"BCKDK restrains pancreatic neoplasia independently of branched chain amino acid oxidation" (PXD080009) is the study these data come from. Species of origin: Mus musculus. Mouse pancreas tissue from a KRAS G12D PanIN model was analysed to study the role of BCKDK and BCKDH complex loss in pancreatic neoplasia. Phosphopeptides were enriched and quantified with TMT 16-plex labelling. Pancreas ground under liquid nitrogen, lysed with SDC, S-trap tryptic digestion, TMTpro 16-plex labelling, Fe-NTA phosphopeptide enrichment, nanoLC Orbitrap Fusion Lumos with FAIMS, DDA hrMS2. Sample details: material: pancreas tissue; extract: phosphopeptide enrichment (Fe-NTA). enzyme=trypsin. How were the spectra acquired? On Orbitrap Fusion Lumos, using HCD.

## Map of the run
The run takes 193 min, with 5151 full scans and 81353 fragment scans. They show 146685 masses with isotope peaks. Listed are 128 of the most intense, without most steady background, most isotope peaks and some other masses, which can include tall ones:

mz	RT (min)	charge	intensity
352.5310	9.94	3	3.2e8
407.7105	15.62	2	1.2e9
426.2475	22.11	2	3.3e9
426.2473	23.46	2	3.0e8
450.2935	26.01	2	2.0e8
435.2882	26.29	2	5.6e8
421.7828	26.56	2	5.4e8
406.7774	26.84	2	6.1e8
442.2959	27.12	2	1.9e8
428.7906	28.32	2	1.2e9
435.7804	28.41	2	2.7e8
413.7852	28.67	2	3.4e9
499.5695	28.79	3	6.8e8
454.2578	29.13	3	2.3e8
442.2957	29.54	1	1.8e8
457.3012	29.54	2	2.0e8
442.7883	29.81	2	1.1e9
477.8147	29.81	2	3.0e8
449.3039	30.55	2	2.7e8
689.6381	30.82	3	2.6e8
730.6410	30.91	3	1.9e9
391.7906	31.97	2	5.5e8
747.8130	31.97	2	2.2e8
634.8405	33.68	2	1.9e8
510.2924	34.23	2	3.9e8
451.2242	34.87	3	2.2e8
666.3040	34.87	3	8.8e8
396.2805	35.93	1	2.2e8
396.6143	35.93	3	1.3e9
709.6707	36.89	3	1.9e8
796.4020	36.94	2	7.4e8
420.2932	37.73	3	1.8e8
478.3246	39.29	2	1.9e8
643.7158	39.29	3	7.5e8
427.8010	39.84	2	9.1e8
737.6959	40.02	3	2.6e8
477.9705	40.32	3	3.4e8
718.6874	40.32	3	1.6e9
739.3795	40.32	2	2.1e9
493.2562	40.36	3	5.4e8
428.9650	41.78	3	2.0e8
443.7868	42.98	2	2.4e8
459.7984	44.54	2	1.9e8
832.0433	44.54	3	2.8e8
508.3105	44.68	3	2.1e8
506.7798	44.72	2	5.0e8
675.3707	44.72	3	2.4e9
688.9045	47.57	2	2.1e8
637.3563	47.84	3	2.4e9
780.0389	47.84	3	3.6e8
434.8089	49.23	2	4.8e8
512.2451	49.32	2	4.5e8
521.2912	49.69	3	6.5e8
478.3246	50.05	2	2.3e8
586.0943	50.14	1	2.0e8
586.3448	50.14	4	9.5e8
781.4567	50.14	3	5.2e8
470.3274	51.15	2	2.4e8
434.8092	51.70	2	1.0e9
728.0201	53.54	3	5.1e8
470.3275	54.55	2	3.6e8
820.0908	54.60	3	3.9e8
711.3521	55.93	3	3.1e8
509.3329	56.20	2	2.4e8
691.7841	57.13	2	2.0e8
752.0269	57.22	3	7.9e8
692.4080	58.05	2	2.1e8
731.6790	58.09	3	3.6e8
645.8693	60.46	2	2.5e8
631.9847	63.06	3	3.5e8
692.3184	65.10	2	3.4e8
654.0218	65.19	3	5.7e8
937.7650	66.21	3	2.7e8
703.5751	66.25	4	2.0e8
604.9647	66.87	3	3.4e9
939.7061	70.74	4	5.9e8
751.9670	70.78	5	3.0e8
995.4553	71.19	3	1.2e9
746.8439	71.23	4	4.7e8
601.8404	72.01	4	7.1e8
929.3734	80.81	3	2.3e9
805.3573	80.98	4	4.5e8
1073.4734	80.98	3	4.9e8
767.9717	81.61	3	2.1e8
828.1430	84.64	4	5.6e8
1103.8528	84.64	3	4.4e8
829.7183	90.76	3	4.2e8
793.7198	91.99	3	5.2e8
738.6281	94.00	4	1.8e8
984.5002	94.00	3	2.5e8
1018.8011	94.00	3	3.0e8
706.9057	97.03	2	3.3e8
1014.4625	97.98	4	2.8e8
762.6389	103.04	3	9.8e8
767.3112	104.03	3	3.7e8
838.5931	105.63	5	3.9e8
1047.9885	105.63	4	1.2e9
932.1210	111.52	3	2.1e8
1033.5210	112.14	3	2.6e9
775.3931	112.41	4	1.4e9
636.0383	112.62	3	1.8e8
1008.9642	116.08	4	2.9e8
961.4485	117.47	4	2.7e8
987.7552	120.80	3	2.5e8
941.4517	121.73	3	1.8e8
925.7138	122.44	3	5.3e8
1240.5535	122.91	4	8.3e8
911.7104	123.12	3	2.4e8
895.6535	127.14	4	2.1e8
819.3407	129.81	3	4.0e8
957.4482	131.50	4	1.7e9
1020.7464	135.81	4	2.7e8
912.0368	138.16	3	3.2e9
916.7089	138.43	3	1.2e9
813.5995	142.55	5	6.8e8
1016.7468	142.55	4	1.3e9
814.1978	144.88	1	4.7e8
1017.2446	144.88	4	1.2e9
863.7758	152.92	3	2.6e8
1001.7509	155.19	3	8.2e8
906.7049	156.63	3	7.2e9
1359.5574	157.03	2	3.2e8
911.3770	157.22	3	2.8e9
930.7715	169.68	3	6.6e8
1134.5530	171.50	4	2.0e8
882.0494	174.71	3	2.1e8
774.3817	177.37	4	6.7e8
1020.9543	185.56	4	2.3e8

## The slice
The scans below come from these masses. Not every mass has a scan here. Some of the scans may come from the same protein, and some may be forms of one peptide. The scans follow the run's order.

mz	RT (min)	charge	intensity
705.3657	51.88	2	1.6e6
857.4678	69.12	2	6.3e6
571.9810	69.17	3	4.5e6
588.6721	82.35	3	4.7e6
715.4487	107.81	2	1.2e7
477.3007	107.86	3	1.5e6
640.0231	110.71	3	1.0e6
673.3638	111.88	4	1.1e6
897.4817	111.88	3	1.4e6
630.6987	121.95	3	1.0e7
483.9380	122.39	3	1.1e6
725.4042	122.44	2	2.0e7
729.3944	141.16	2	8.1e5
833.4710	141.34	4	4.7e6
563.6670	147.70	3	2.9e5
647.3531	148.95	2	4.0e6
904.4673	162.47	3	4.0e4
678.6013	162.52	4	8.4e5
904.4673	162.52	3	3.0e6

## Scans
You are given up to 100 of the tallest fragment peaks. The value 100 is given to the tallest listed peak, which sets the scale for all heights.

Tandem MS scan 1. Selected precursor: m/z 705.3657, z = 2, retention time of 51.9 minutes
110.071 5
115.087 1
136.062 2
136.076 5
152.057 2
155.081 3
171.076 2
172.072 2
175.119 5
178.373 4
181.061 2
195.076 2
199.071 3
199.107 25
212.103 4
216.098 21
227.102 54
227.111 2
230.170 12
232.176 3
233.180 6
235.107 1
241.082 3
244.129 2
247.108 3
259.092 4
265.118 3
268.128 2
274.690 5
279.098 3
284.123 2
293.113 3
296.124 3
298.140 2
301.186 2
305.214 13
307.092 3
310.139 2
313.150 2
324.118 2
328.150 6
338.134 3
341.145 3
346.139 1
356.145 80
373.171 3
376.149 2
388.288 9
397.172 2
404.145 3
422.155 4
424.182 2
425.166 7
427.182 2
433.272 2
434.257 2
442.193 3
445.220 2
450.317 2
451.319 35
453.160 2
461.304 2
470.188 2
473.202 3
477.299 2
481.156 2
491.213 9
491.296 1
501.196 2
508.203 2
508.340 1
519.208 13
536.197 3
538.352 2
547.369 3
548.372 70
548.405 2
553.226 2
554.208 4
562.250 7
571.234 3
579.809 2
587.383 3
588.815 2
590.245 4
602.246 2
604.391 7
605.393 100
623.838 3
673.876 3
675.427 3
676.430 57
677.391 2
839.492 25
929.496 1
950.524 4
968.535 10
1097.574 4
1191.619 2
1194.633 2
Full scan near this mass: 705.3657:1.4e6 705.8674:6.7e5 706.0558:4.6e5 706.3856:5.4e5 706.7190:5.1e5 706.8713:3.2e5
Best match: TNPEEYAGPK[TMTpro]
Estimated confidence: high, 99%
Other candidates: none in contention
Fragment annotation: 136.076 imm. Y; 155.081 int(GP); 199.071 b2-NH3; 199.107 int(PE-CO); 212.103 int(NP); 216.098 b2; 227.102 int(PE); 235.107 int(YA); 241.082 int(EE-H2O); 259.092 int(EE); 265.118 int(EY-CO); 293.113 int(EY); 296.124 b3-NH3; 305.214 tag ion; 313.150 b3; 338.134 int(PEE-H2O); 341.145 int(NPE); 356.145 int(PEE); 404.145 int(EEY-H2O); 422.155 int(EEY); 424.182 b4-H2O; 425.166 b4-NH3; 442.193 b4; 451.319 y1; 470.188 int(NPEE); 519.208 int(PEEY); 548.372 y2; 553.226 b5-H2O; 554.208 b5-NH3; 571.234 b5; 587.383 y3-H2O; 588.815 y8-H2O²⁺; 590.245 int(PEEYA); 605.393 y3; 676.430 y4; 839.492 y5; 950.524 y6-H2O; 968.535 y6; 1097.574 y7; 1194.633 y8

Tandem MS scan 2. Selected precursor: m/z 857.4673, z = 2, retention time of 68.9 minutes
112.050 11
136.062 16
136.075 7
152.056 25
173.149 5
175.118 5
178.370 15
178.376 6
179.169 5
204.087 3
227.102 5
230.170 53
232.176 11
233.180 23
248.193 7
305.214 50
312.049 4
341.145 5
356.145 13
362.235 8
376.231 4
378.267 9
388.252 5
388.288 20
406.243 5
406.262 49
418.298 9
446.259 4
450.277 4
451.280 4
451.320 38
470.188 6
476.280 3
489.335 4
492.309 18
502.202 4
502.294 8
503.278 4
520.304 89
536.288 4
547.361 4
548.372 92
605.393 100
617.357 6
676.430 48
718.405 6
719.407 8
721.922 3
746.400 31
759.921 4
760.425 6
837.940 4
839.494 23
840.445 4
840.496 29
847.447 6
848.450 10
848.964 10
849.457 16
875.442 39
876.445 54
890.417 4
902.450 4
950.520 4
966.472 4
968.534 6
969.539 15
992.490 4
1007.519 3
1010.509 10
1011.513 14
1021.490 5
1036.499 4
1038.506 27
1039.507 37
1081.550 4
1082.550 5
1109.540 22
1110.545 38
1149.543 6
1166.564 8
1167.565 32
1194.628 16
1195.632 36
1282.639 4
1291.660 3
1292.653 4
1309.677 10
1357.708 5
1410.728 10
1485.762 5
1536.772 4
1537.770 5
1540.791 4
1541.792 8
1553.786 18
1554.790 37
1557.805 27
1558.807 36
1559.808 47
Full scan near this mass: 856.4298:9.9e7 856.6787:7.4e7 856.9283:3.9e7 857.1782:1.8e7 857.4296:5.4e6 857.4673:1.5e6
Compared with scan 1, the neutral mass is about 304.20 Da heavier. Shared peaks include that scan's y1, y2, y3, y4, y5, y6 and y8. Moved by the same mass: that scan's b2 to 520.304, b3 to 617.357, b4 to 746.400, b5 to 875.442.
Best match: [TMTpro]-TNPEEYAGPK[TMTpro]
Estimated confidence: high, 99%
Other candidates: none in contention
Fragment annotation: 136.075 imm. Y; 227.102 int(PE); 305.214 tag ion; 341.145 int(NPE); 356.145 int(PEE); 378.267 a1; 406.262 b1; 451.320 y1; 470.188 int(NPEE); 492.309 a2; 502.294 b2-H2O; 503.278 b2-NH3; 520.304 b2; 548.372 y2; 605.393 y3; 617.357 b3; 676.430 y4; 718.405 a4; 746.400 b4; 839.494 y5; 847.447 a5; 875.442 b5; 950.520 y6-H2O; 968.534 y6; 1010.509 a6; 1038.506 b6; 1081.550 a7; 1082.550 a7 M+1; 1109.540 b7; 1149.543 b8-NH3; 1166.564 b8; 1194.628 y8

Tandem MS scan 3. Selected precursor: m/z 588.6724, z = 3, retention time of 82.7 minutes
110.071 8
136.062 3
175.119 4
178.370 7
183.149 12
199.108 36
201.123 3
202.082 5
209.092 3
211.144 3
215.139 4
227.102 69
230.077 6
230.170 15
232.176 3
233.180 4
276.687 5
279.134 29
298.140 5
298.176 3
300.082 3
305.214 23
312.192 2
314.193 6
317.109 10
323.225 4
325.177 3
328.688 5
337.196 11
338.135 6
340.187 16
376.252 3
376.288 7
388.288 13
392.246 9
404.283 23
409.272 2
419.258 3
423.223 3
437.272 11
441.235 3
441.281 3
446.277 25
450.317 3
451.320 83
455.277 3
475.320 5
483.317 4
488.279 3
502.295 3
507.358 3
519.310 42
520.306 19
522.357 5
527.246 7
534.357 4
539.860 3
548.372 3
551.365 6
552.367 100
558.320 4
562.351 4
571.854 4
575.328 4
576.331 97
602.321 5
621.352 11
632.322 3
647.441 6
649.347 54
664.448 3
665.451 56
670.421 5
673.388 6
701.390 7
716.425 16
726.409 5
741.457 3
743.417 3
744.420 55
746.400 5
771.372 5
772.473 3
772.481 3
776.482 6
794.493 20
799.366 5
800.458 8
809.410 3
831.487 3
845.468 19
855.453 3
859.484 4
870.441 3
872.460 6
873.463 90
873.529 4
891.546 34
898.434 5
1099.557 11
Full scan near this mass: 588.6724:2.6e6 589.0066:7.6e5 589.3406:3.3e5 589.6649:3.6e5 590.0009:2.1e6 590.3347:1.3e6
Best match: [TMTpro]-VDGPAEPELTK[TMTpro]
Estimated confidence: high, 99%
Other candidates: none in contention
Fragment annotation: 199.108 int(EP-CO); 209.092 int(EP-H2O); 215.139 int(LT); 227.102 int(EP); 276.687 y2²⁺; 298.140 int(PAE); 305.214 tag ion; 340.187 int(PEL); 376.288 a1; 404.283 b1; 437.272 y5-H2O²⁺; 441.235 int(PELT); 446.277 y5²⁺; 451.320 y1; 519.310 b2; 534.357 y2-H2O; 552.367 y2; 558.320 b3-H2O; 576.331 b3; 647.441 y3-H2O; 665.451 y3; 673.388 b4; 716.425 a5; 726.409 b5-H2O; 744.420 b5; 776.482 y4-H2O; 794.493 y4; 845.468 a6; 855.453 b6-H2O; 873.463 b6; 873.529 y5-H2O; 891.546 y5; 1099.557 b8

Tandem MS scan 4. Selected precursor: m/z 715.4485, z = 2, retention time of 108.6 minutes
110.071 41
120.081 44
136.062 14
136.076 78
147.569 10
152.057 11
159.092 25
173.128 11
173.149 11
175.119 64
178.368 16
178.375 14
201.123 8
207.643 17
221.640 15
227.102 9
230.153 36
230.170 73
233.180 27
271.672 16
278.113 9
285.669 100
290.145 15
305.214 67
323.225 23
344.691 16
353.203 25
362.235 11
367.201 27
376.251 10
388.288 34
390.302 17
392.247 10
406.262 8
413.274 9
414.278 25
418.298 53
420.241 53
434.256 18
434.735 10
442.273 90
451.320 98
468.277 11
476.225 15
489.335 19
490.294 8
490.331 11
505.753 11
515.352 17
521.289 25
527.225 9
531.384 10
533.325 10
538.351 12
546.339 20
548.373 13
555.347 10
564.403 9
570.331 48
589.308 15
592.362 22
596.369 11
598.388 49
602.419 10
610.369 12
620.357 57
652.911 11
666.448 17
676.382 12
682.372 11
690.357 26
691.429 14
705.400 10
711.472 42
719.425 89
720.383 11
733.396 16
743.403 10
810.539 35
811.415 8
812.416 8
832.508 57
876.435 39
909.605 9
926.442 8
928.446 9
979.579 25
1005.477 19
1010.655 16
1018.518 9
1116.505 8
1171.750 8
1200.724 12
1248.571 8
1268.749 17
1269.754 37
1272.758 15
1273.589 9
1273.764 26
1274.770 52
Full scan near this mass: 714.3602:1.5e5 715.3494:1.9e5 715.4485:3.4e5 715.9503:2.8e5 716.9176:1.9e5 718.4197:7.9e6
Best match: [TMTpro]-DTVVLFK[TMTpro]
Estimated confidence: high, 99%
Other candidates: none in contention
Fragment annotation: 120.081 imm. F; 305.214 tag ion; 392.247 a1; 413.274 int(TVVL); 420.241 b1; 451.320 y1; 521.289 b2; 592.362 a3; 598.388 y2; 620.357 b3; 691.429 a4; 711.472 y3; 719.425 b4; 810.539 y4; 832.508 b5; 909.605 y5; 979.579 b6; 1010.655 y6

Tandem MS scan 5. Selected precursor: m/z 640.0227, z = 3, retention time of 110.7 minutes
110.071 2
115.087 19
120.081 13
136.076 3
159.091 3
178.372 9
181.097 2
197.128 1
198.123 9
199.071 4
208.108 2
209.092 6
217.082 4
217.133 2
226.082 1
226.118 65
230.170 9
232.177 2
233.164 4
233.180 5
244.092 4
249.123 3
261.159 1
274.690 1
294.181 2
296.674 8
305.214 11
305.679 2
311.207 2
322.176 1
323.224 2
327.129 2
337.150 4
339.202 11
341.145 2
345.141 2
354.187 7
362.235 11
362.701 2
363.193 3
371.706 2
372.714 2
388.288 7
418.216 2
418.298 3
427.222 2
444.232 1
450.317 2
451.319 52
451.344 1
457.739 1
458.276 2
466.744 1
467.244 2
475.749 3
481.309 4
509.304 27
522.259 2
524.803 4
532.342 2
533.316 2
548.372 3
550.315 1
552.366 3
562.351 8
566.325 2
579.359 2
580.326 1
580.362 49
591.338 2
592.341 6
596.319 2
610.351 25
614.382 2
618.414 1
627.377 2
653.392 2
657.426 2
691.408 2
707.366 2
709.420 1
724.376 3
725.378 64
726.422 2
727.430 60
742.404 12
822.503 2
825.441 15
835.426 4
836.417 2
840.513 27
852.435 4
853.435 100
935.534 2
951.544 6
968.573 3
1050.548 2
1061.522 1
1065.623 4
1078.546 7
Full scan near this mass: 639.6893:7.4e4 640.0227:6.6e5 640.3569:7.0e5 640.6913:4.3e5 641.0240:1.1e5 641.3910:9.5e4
Best match: [TMTpro]-GFTDQPQLFEK[TMTpro]
Estimated confidence: high, 99%
Other candidates: none in contention
Fragment annotation: 120.081 imm. F; 198.123 int(QP-CO); 199.071 int(TD-H2O); 217.082 int(TD); 226.118 int(QP); 233.164 int(LF-CO); 244.092 int(DQ); 249.123 int(FT); 261.159 int(LF); 305.214 tag ion; 327.129 int(TDQ-H2O); 339.202 int(PQL); 341.145 int(DQP); 345.141 int(TDQ); 362.235 b1; 451.319 y1; 481.309 a2; 509.304 b2; 524.803 y6-NH3²⁺; 533.316 y6²⁺; 562.351 y2-H2O; 580.362 y2; 592.341 b3-H2O; 610.351 b3; 707.366 b4-H2O; 709.420 y3-H2O; 725.378 b4; 727.430 y3; 822.503 y4-H2O; 825.441 a5; 835.426 b5-H2O; 836.417 b5-NH3; 840.513 y4; 853.435 b5; 951.544 y5-NH3; 968.573 y5; 1050.548 a7; 1061.522 b7-NH3; 1065.623 y6; 1078.546 b7

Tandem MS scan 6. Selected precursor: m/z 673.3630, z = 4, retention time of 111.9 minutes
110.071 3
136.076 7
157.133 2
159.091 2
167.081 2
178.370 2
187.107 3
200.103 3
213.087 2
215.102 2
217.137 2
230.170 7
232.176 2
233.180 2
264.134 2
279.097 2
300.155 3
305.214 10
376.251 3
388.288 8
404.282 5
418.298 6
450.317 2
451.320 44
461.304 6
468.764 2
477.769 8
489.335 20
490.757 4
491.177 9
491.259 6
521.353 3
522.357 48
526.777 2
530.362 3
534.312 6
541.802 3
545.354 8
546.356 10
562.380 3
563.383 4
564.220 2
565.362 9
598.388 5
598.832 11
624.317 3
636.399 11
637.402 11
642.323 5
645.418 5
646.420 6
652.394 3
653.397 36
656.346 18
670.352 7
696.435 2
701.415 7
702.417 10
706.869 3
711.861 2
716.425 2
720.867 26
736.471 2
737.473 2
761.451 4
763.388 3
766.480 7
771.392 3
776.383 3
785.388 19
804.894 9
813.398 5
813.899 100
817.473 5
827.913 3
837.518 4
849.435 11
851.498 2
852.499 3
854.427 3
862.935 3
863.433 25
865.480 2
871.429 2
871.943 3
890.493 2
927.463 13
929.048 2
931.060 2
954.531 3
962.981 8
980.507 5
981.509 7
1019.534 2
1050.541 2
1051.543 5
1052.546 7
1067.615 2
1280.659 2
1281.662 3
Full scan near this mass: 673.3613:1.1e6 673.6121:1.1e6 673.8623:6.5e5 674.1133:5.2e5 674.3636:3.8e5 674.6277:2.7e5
Best match: [TMTpro]-VGPSATHLEDEEGVQALMAK[TMTpro]
Estimated confidence: high, 99%
Other candidates: none in contention
Fragment annotation: 110.071 imm. H; 200.103 int(QA); 305.214 tag ion; 404.282 b1; 451.320 y1; 461.304 b2; 468.764 b7-H2O²⁺; 477.769 b7²⁺; 522.357 y2; 530.362 a3; 534.312 b8²⁺; 598.832 b9²⁺; 653.397 y3; 656.346 b10²⁺; 711.861 b11-H2O²⁺; 716.425 b5; 720.867 b11²⁺; 766.480 y4; 776.383 b12-H2O²⁺; 785.388 b12²⁺; 804.894 b13-H2O²⁺; 813.899 b13²⁺; 817.473 b6; 837.518 y5; 854.427 b14-H2O²⁺; 863.433 b14²⁺; 927.463 b15²⁺; 954.531 b7; 962.981 b16²⁺; 1067.615 b8

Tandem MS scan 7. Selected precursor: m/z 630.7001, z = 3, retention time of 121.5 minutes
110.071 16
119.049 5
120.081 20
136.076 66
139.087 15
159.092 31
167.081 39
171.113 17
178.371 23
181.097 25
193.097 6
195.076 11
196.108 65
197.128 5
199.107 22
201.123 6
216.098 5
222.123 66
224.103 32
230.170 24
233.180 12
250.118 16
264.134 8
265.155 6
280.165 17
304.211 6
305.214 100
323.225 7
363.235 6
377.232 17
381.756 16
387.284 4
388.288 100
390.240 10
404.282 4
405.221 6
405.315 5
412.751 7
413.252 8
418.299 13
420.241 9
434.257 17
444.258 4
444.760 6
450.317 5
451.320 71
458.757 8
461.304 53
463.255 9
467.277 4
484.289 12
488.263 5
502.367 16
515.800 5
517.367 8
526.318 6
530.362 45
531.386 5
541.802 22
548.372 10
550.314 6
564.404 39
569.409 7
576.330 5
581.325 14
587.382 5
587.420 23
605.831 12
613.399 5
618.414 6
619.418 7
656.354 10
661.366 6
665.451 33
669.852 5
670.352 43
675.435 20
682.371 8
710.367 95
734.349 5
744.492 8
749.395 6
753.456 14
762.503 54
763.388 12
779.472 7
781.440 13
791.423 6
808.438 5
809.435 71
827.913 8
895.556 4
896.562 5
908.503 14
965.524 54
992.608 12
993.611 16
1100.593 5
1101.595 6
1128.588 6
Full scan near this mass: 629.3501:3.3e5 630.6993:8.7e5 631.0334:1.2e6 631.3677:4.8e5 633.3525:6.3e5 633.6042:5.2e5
Best match: [TMTpro]-EFEVVGYPTLK[TMTpro]
Estimated confidence: high, 99%
Other candidates: none in contention
Fragment annotation: 120.081 imm. F; 136.076 imm. Y; 305.214 tag ion; 381.756 y4²⁺; 434.257 b1; 451.320 y1; 564.404 y2; 581.325 b2; 665.451 y3; 682.371 a3; 710.367 b3; 744.492 y4-H2O; 762.503 y4; 781.440 a4; 791.423 b4-H2O; 809.435 b4; 908.503 b5; 965.524 b6; 1100.593 a7; 1101.595 a7 M+1; 1128.588 b7

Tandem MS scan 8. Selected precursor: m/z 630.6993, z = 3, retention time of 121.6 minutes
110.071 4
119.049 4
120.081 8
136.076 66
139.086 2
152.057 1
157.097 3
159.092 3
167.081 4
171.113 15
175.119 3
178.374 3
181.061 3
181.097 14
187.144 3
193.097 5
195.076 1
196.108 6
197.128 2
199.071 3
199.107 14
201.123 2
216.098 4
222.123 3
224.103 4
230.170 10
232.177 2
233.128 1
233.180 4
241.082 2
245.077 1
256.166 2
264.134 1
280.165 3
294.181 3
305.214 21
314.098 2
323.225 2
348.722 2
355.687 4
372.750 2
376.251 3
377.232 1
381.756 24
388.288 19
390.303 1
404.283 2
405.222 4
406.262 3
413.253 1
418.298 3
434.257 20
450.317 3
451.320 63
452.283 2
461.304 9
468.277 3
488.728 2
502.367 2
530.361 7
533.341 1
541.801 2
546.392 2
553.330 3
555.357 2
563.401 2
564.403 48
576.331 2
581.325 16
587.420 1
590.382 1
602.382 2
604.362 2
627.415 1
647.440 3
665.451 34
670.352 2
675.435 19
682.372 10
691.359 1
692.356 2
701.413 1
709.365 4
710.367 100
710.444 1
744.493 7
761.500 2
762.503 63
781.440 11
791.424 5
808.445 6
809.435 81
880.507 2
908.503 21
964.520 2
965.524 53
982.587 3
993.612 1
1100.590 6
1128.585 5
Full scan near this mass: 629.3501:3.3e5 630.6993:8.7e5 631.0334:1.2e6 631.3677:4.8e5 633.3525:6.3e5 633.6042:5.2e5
Same precursor as scan 7 and at about the same time. Shared peaks include scan 7's b5, b6, b7, y1, y2, y3, y4 and y4²⁺.
Best match: [TMTpro]-EFEVVGYPTLK[TMTpro]
Estimated confidence: high, 99%
Other candidates: none in contention
Fragment annotation: 120.081 imm. F; 136.076 imm. Y; 157.097 int(VG); 171.113 int(PT-CO); 181.097 int(PT-H2O); 199.107 int(PT); 256.166 int(VVG); 305.214 tag ion; 372.750 y4-H2O²⁺; 381.756 y4²⁺; 406.262 a1; 434.257 b1; 451.320 y1; 546.392 y2-H2O; 553.330 a2; 564.403 y2; 581.325 b2; 647.440 y3-H2O; 665.451 y3; 682.372 a3; 692.356 b3-H2O; 710.367 b3; 744.493 y4-H2O; 762.503 y4; 781.440 a4; 791.424 b4-H2O; 809.435 b4; 880.507 a5; 908.503 b5; 965.524 b6; 982.587 y6; 1100.590 a7; 1128.585 b7

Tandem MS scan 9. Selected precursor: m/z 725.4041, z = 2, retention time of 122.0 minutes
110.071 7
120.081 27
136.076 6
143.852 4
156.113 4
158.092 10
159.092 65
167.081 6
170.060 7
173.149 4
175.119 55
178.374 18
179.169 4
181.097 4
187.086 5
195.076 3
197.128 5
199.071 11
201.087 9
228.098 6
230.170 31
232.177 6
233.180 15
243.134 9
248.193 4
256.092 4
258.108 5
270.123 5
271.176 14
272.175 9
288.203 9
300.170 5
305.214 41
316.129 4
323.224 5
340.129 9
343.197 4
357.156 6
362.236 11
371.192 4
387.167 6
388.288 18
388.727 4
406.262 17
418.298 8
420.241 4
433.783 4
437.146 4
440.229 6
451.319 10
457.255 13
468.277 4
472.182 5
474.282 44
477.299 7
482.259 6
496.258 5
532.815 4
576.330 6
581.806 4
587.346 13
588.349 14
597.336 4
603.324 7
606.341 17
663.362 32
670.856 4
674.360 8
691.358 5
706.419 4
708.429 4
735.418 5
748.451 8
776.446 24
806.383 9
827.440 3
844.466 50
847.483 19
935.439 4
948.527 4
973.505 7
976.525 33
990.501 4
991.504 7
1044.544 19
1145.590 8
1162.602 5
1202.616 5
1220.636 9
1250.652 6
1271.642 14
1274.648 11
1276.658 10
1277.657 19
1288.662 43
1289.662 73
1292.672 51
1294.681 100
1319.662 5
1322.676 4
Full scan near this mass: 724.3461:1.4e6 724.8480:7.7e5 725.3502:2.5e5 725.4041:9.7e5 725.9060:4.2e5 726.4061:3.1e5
Best match: [TMTpro]-TAEGIAEWLR
Estimated confidence: high, 99%
Other candidates: none in contention
Fragment annotation: 158.092 y1-NH3; 159.092 imm. W; 175.119 y1; 258.108 int(AEG); 271.176 y2-NH3; 288.203 y2; 305.214 tag ion; 371.192 int(AEGI); 387.167 int(AEW); 406.262 b1; 457.255 y3-NH3; 474.282 y3; 477.299 b2; 603.324 y4; 606.341 b3; 663.362 b4; 674.360 y5; 748.451 a5; 776.446 b5; 827.440 y7-NH3; 844.466 y7; 847.483 b6; 948.527 a7; 973.505 y8; 976.525 b7; 1044.544 y9; 1162.602 b8

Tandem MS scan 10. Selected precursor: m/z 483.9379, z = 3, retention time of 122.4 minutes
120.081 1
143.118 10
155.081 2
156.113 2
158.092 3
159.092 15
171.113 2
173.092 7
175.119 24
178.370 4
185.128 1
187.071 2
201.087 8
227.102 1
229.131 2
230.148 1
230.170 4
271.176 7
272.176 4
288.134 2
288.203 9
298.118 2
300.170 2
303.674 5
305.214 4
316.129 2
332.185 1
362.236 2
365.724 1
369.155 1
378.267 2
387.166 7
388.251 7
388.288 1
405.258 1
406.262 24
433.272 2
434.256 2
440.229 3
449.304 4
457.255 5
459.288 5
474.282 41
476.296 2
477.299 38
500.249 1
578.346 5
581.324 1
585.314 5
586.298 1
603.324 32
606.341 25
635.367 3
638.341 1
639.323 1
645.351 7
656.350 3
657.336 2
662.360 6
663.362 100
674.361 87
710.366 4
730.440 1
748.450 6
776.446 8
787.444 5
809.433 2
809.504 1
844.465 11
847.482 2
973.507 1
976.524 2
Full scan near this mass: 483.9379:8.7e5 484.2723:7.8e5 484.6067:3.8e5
The same neutral mass as scan 9, at another charge and at about the same time. The peaks in common include that scan's b7, y1, y2, y3, y4, y5, y7 and y8.
Best match: [TMTpro]-TAEGIAEWLR
Estimated confidence: high, 99%
Other candidates: none in contention
Fragment annotation: 143.118 int(GI-CO); 158.092 y1-NH3; 159.092 imm. W; 171.113 int(GI); 173.092 int(AE-CO); 175.119 y1; 185.128 int(IA); 187.071 int(EG); 201.087 int(AE); 229.131 y3-NH3²⁺; 271.176 y2-NH3; 272.176 int(WL-CO); 288.134 int(EW-CO); 288.203 y2; 298.118 int(EW-H2O); 300.170 int(WL); 305.214 tag ion; 316.129 int(EW); 369.155 int(AEW-H2O); 378.267 a1; 387.166 int(AEW); 406.262 b1; 449.304 a2; 457.255 y3-NH3; 459.288 b2-H2O; 474.282 y3; 477.299 b2; 500.249 int(IAEW); 578.346 a3; 585.314 y4-H2O; 586.298 y4-NH3; 603.324 y4; 606.341 b3; 635.367 a4; 645.351 b4-H2O; 656.350 y5-H2O; 657.336 y5-NH3; 663.362 b4; 674.361 y5; 748.450 a5; 776.446 b5; 787.444 y6; 844.465 y7; 847.482 b6; 973.507 y8; 976.524 b7

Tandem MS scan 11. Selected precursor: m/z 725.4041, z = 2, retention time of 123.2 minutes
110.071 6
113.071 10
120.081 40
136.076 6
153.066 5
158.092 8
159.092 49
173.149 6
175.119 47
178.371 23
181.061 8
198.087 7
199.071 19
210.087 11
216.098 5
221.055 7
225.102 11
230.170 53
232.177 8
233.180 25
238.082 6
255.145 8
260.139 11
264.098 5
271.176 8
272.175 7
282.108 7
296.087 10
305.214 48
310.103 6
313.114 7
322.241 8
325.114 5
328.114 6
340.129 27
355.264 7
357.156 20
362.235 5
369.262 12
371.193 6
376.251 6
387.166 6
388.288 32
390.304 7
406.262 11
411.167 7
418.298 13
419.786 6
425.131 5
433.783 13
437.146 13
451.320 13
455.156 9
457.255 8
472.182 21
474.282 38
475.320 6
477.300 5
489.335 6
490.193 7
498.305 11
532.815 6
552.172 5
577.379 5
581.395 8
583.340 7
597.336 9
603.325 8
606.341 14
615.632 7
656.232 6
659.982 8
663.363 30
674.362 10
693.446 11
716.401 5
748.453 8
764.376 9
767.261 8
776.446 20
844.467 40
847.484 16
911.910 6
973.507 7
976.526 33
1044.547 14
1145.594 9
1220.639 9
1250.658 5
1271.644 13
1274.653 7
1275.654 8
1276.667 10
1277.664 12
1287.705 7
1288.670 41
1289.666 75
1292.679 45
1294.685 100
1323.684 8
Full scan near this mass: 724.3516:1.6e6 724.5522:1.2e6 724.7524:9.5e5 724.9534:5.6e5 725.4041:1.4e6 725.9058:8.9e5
Same precursor as scan 9. Recurring here: scan 9's b7, y1, y3, y4, y5, y7, y8 and y9.
Best match: [TMTpro]-TAEGIAEWLR
Estimated confidence: high, 99%
Other candidates: none in contention
Fragment annotation: 158.092 y1-NH3; 159.092 imm. W; 175.119 y1; 271.176 y2-NH3; 305.214 tag ion; 371.193 int(AEGI); 387.166 int(AEW); 406.262 b1; 457.255 y3-NH3; 474.282 y3; 477.300 b2; 603.325 y4; 606.341 b3; 663.363 b4; 674.362 y5; 716.401 precursor-H2O²⁺; 748.453 a5; 776.446 b5; 844.467 y7; 847.484 b6; 973.507 y8; 976.526 b7; 1044.547 y9

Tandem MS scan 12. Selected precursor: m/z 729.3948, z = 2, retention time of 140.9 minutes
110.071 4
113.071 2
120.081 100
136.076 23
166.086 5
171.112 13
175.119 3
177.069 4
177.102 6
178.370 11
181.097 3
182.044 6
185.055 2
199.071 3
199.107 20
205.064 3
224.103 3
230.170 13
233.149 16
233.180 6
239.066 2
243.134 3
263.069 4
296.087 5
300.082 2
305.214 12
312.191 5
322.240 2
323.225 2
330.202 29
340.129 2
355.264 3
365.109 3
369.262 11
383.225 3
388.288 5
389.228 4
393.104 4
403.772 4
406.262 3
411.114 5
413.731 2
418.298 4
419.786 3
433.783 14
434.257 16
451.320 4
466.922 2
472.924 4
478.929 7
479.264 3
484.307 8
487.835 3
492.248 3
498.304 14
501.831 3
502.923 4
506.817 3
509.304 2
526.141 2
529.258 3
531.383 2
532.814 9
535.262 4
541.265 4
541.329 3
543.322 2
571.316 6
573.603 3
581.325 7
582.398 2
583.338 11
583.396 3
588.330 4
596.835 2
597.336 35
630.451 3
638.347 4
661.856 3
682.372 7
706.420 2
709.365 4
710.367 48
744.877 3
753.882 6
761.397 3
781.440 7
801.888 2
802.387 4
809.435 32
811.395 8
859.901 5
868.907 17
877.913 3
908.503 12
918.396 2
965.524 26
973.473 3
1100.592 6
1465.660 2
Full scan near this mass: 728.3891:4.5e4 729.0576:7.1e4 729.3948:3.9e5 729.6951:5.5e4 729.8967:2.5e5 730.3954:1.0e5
Compared with scan 8, this peptide measures about 432.30 Da lighter. The peaks in common include that scan's b1, b2, b3, b4, b5 and b6. Moved by the same mass: scan 8's y3 to 233.149 (y2 here), y4 to 330.202 (y3 here).
Best match: [TMTpro]-EFEVVGYPTL
Estimated confidence: high, 99%
Other candidates: none in contention
Fragment annotation: 120.081 imm. F; 136.076 imm. Y; 171.112 int(PT-CO); 181.097 int(PT-H2O); 199.107 int(PT); 233.149 y2; 305.214 tag ion; 312.191 y3-H2O; 330.202 y3; 406.262 a1; 434.257 b1; 581.325 b2; 682.372 a3; 710.367 b3; 781.440 a4; 809.435 b4; 908.503 b5; 965.524 b6

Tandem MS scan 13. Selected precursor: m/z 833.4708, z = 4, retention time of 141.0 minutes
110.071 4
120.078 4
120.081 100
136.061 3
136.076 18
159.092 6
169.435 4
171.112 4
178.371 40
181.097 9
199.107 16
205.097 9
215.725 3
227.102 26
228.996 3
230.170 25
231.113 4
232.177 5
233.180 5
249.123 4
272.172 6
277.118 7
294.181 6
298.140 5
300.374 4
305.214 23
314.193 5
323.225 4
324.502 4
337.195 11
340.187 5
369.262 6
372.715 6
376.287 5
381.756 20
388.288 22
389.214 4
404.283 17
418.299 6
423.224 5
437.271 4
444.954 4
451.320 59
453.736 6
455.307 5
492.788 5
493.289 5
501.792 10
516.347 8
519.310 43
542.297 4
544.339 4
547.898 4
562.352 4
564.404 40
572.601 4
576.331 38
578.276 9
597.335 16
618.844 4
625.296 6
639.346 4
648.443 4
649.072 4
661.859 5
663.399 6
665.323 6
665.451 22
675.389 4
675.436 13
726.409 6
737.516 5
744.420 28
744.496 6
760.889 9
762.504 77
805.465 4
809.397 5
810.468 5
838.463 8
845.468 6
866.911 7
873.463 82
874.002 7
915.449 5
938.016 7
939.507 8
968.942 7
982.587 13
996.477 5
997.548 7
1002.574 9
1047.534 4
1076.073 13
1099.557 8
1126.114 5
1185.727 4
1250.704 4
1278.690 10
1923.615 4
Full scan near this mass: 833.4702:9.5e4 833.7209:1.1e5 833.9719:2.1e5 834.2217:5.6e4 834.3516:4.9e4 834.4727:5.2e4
Relative to scan 7, this peptide measures about 1440.78 Da heavier. Shared peaks include scan 7's y1, y2, y3, y4 and y4²⁺.
Best match: [TMTpro]-VDGPAEPELTK[TMTpro]EFEVVGYPTLK[TMTpro]
Estimated confidence: high, 99%
Other candidates: none in contention
Fragment annotation: 120.081 imm. F; 136.076 imm. Y; 171.112 int(PT-CO); 181.097 int(PT-H2O); 199.107 int(PT); 227.102 int(EP); 249.123 int(EF-CO); 277.118 int(EF); 298.140 int(PAE); 305.214 tag ion; 340.187 int(PEL); 376.287 a1; 381.756 y4²⁺; 404.283 b1; 451.320 y1; 519.310 b2; 544.339 int(K[TMTpro]E-H2O); 562.352 int(K[TMTpro]E); 564.404 y2; 576.331 b3; 663.399 int(TK[TMTpro]E); 665.451 y3; 726.409 b5-H2O; 744.420 b5; 744.496 y4-H2O; 762.504 y4; 810.468 int(TK[TMTpro]EF); 838.463 int(K[TMTpro]EFE); 845.468 a6; 873.463 b6; 938.016 b12²⁺; 982.587 y6; 1002.574 int(PELTK[TMTpro]E); 1076.073 b14²⁺; 1099.557 b8

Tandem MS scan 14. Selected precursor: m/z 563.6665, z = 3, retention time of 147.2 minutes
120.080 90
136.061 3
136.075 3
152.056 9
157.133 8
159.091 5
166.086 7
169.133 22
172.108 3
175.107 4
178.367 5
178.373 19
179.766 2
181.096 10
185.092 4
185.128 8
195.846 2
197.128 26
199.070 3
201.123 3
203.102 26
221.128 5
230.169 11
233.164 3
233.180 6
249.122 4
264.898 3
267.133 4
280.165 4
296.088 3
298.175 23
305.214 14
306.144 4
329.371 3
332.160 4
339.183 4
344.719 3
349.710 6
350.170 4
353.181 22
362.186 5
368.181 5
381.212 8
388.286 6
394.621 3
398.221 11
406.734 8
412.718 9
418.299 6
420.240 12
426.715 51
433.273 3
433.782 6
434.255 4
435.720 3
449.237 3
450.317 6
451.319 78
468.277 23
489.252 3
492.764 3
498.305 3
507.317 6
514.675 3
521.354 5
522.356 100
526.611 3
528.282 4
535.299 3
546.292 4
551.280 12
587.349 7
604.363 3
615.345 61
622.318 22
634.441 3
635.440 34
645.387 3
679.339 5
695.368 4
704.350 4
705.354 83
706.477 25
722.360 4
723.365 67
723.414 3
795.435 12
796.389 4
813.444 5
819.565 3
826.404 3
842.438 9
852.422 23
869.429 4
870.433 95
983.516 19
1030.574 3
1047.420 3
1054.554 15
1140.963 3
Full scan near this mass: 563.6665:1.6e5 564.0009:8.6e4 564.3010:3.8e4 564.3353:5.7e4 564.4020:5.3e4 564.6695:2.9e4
Best match: [TMTpro]-DMATFLALAK[TMTpro]
Estimated confidence: high, 99%
Other candidates: none in contention
Fragment annotation: 120.080 imm. F; 157.133 int(LA-CO); 185.128 int(LA); 221.128 int(TF-CO); 249.122 int(TF); 305.214 tag ion; 420.240 b1; 451.319 y1; 522.356 y2; 551.280 b2; 622.318 b3; 635.440 y3; 695.368 a4; 705.354 b4-H2O; 706.477 y4; 723.365 b4; 819.565 y5; 842.438 a5; 852.422 b5-H2O; 870.433 b5; 983.516 b6; 1054.554 b7

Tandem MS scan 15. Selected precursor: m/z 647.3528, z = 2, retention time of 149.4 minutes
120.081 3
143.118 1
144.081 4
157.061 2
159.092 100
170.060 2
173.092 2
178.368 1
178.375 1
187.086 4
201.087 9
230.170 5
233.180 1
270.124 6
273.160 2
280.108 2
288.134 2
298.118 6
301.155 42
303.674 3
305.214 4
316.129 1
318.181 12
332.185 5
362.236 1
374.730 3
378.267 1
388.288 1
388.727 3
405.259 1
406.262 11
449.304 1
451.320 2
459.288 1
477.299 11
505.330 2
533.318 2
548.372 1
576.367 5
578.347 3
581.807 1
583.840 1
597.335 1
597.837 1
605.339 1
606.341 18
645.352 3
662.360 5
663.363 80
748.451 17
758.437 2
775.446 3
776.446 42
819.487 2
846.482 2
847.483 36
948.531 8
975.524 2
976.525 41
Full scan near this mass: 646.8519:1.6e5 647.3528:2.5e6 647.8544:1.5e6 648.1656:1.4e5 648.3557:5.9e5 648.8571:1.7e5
Relative to scan 10, this peptide measures about 156.10 Da lighter. Shared peaks include scan 10's b1, b2, b3, b4, b5, b6 and b7. Moved by the same mass: that scan's y3 to 318.181 (y2 here).
Best match: [TMTpro]-TAEGIAEWL
Estimated confidence: high, 99%
Other candidates: none in contention
Fragment annotation: 159.092 imm. W; 173.092 int(AE-CO); 201.087 int(AE); 288.134 int(EW-CO); 298.118 int(EW-H2O); 305.214 tag ion; 316.129 int(EW); 318.181 y2; 378.267 a1; 406.262 b1; 449.304 a2; 459.288 b2-H2O; 477.299 b2; 578.347 a3; 606.341 b3; 645.352 b4-H2O; 663.363 b4; 748.451 a5; 758.437 b5-H2O; 776.446 b5; 819.487 a6; 847.483 b6; 948.531 a7; 976.525 b7

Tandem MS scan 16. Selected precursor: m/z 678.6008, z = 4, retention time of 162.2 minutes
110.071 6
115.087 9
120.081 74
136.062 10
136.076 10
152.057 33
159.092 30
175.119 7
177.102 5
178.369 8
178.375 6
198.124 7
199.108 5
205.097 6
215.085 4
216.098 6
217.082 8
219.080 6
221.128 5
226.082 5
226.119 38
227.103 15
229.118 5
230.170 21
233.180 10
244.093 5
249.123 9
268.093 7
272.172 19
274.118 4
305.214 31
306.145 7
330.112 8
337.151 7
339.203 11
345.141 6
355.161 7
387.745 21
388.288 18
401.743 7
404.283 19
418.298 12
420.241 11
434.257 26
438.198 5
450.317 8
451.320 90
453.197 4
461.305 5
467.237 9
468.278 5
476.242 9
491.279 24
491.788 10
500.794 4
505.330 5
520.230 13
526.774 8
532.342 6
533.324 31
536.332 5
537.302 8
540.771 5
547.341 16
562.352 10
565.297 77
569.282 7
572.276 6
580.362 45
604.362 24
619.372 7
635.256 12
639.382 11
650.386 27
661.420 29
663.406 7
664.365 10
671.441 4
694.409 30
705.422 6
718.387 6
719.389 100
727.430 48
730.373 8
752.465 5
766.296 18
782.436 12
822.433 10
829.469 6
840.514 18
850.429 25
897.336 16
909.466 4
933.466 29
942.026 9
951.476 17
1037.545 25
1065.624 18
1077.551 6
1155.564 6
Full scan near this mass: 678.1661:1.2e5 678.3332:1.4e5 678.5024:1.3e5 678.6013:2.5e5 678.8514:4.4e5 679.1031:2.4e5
Against scan 5, this peptide measures about 793.33 Da heavier. Shared peaks include scan 5's y1, y2, y3, y4 and y6. Shifted by that mass: scan 5's b1 to 1155.564 (b8 here).
Best match: [TMTpro]-DALDMTFGFTDQPQLFEK[TMTpro]
Estimated confidence: high, 99%
Other candidates: none in contention
Fragment annotation: 120.081 imm. F; 305.214 tag ion; 306.145 int(TFG); 339.203 int(PQL); 345.141 int(TDQ); 420.241 b1; 451.320 y1; 491.279 b2; 562.352 y2-H2O; 580.362 y2; 604.362 b3; 719.389 b4; 727.430 y3; 822.433 a5; 840.514 y4; 850.429 b5; 933.466 b6-H2O; 951.476 b6; 1065.624 y6; 1155.564 b8

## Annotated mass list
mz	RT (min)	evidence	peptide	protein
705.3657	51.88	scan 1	TNPEEYAGPK[TMTpro]	Pdia2
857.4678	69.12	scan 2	[TMTpro]-TNPEEYAGPK[TMTpro]	Pdia2
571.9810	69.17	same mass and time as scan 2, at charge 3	[TMTpro]-TNPEEYAGPK[TMTpro]	Pdia2
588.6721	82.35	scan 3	[TMTpro]-VDGPAEPELTK[TMTpro]	Pdia2
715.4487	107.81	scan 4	[TMTpro]-DTVVLFK[TMTpro]	Pdia2
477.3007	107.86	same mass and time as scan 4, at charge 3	[TMTpro]-DTVVLFK[TMTpro]	Pdia2
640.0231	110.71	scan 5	[TMTpro]-GFTDQPQLFEK[TMTpro]	Pdia2
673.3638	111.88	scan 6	[TMTpro]-VGPSATHLEDEEGVQALMAK[TMTpro]	Pdia2
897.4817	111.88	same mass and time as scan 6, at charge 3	[TMTpro]-VGPSATHLEDEEGVQALMAK[TMTpro]	Pdia2
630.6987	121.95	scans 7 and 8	[TMTpro]-EFEVVGYPTLK[TMTpro]	Pdia2
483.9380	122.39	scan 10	[TMTpro]-TAEGIAEWLR	Pdia2
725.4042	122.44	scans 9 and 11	[TMTpro]-TAEGIAEWLR	Pdia2
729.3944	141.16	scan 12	[TMTpro]-EFEVVGYPTL	Pdia2
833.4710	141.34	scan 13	[TMTpro]-VDGPAEPELTK[TMTpro]EFEVVGYPTLK[TMTpro]	Pdia2
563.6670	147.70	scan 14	[TMTpro]-DMATFLALAK[TMTpro]	Pdia2
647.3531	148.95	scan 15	[TMTpro]-TAEGIAEWL	Pdia2
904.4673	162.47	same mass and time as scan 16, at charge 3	[TMTpro]-DALDMTFGFTDQPQLFEK[TMTpro]	Pdia2
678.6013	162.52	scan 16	[TMTpro]-DALDMTFGFTDQPQLFEK[TMTpro]	Pdia2
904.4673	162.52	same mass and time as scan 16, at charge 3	[TMTpro]-DALDMTFGFTDQPQLFEK[TMTpro]	Pdia2

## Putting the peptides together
- Scans 1, 2, 3, 4, 5, 6, 7, 8, 9, 10, 11, 12, 13, 14, 15 and 16: 12 peptides of Protein disulfide-isomerase A2 (Pdia2, D3Z6P0). These scans cover residues 103-124, 132-151, 154-173, 189-216 and 222-228 of its 527 residues.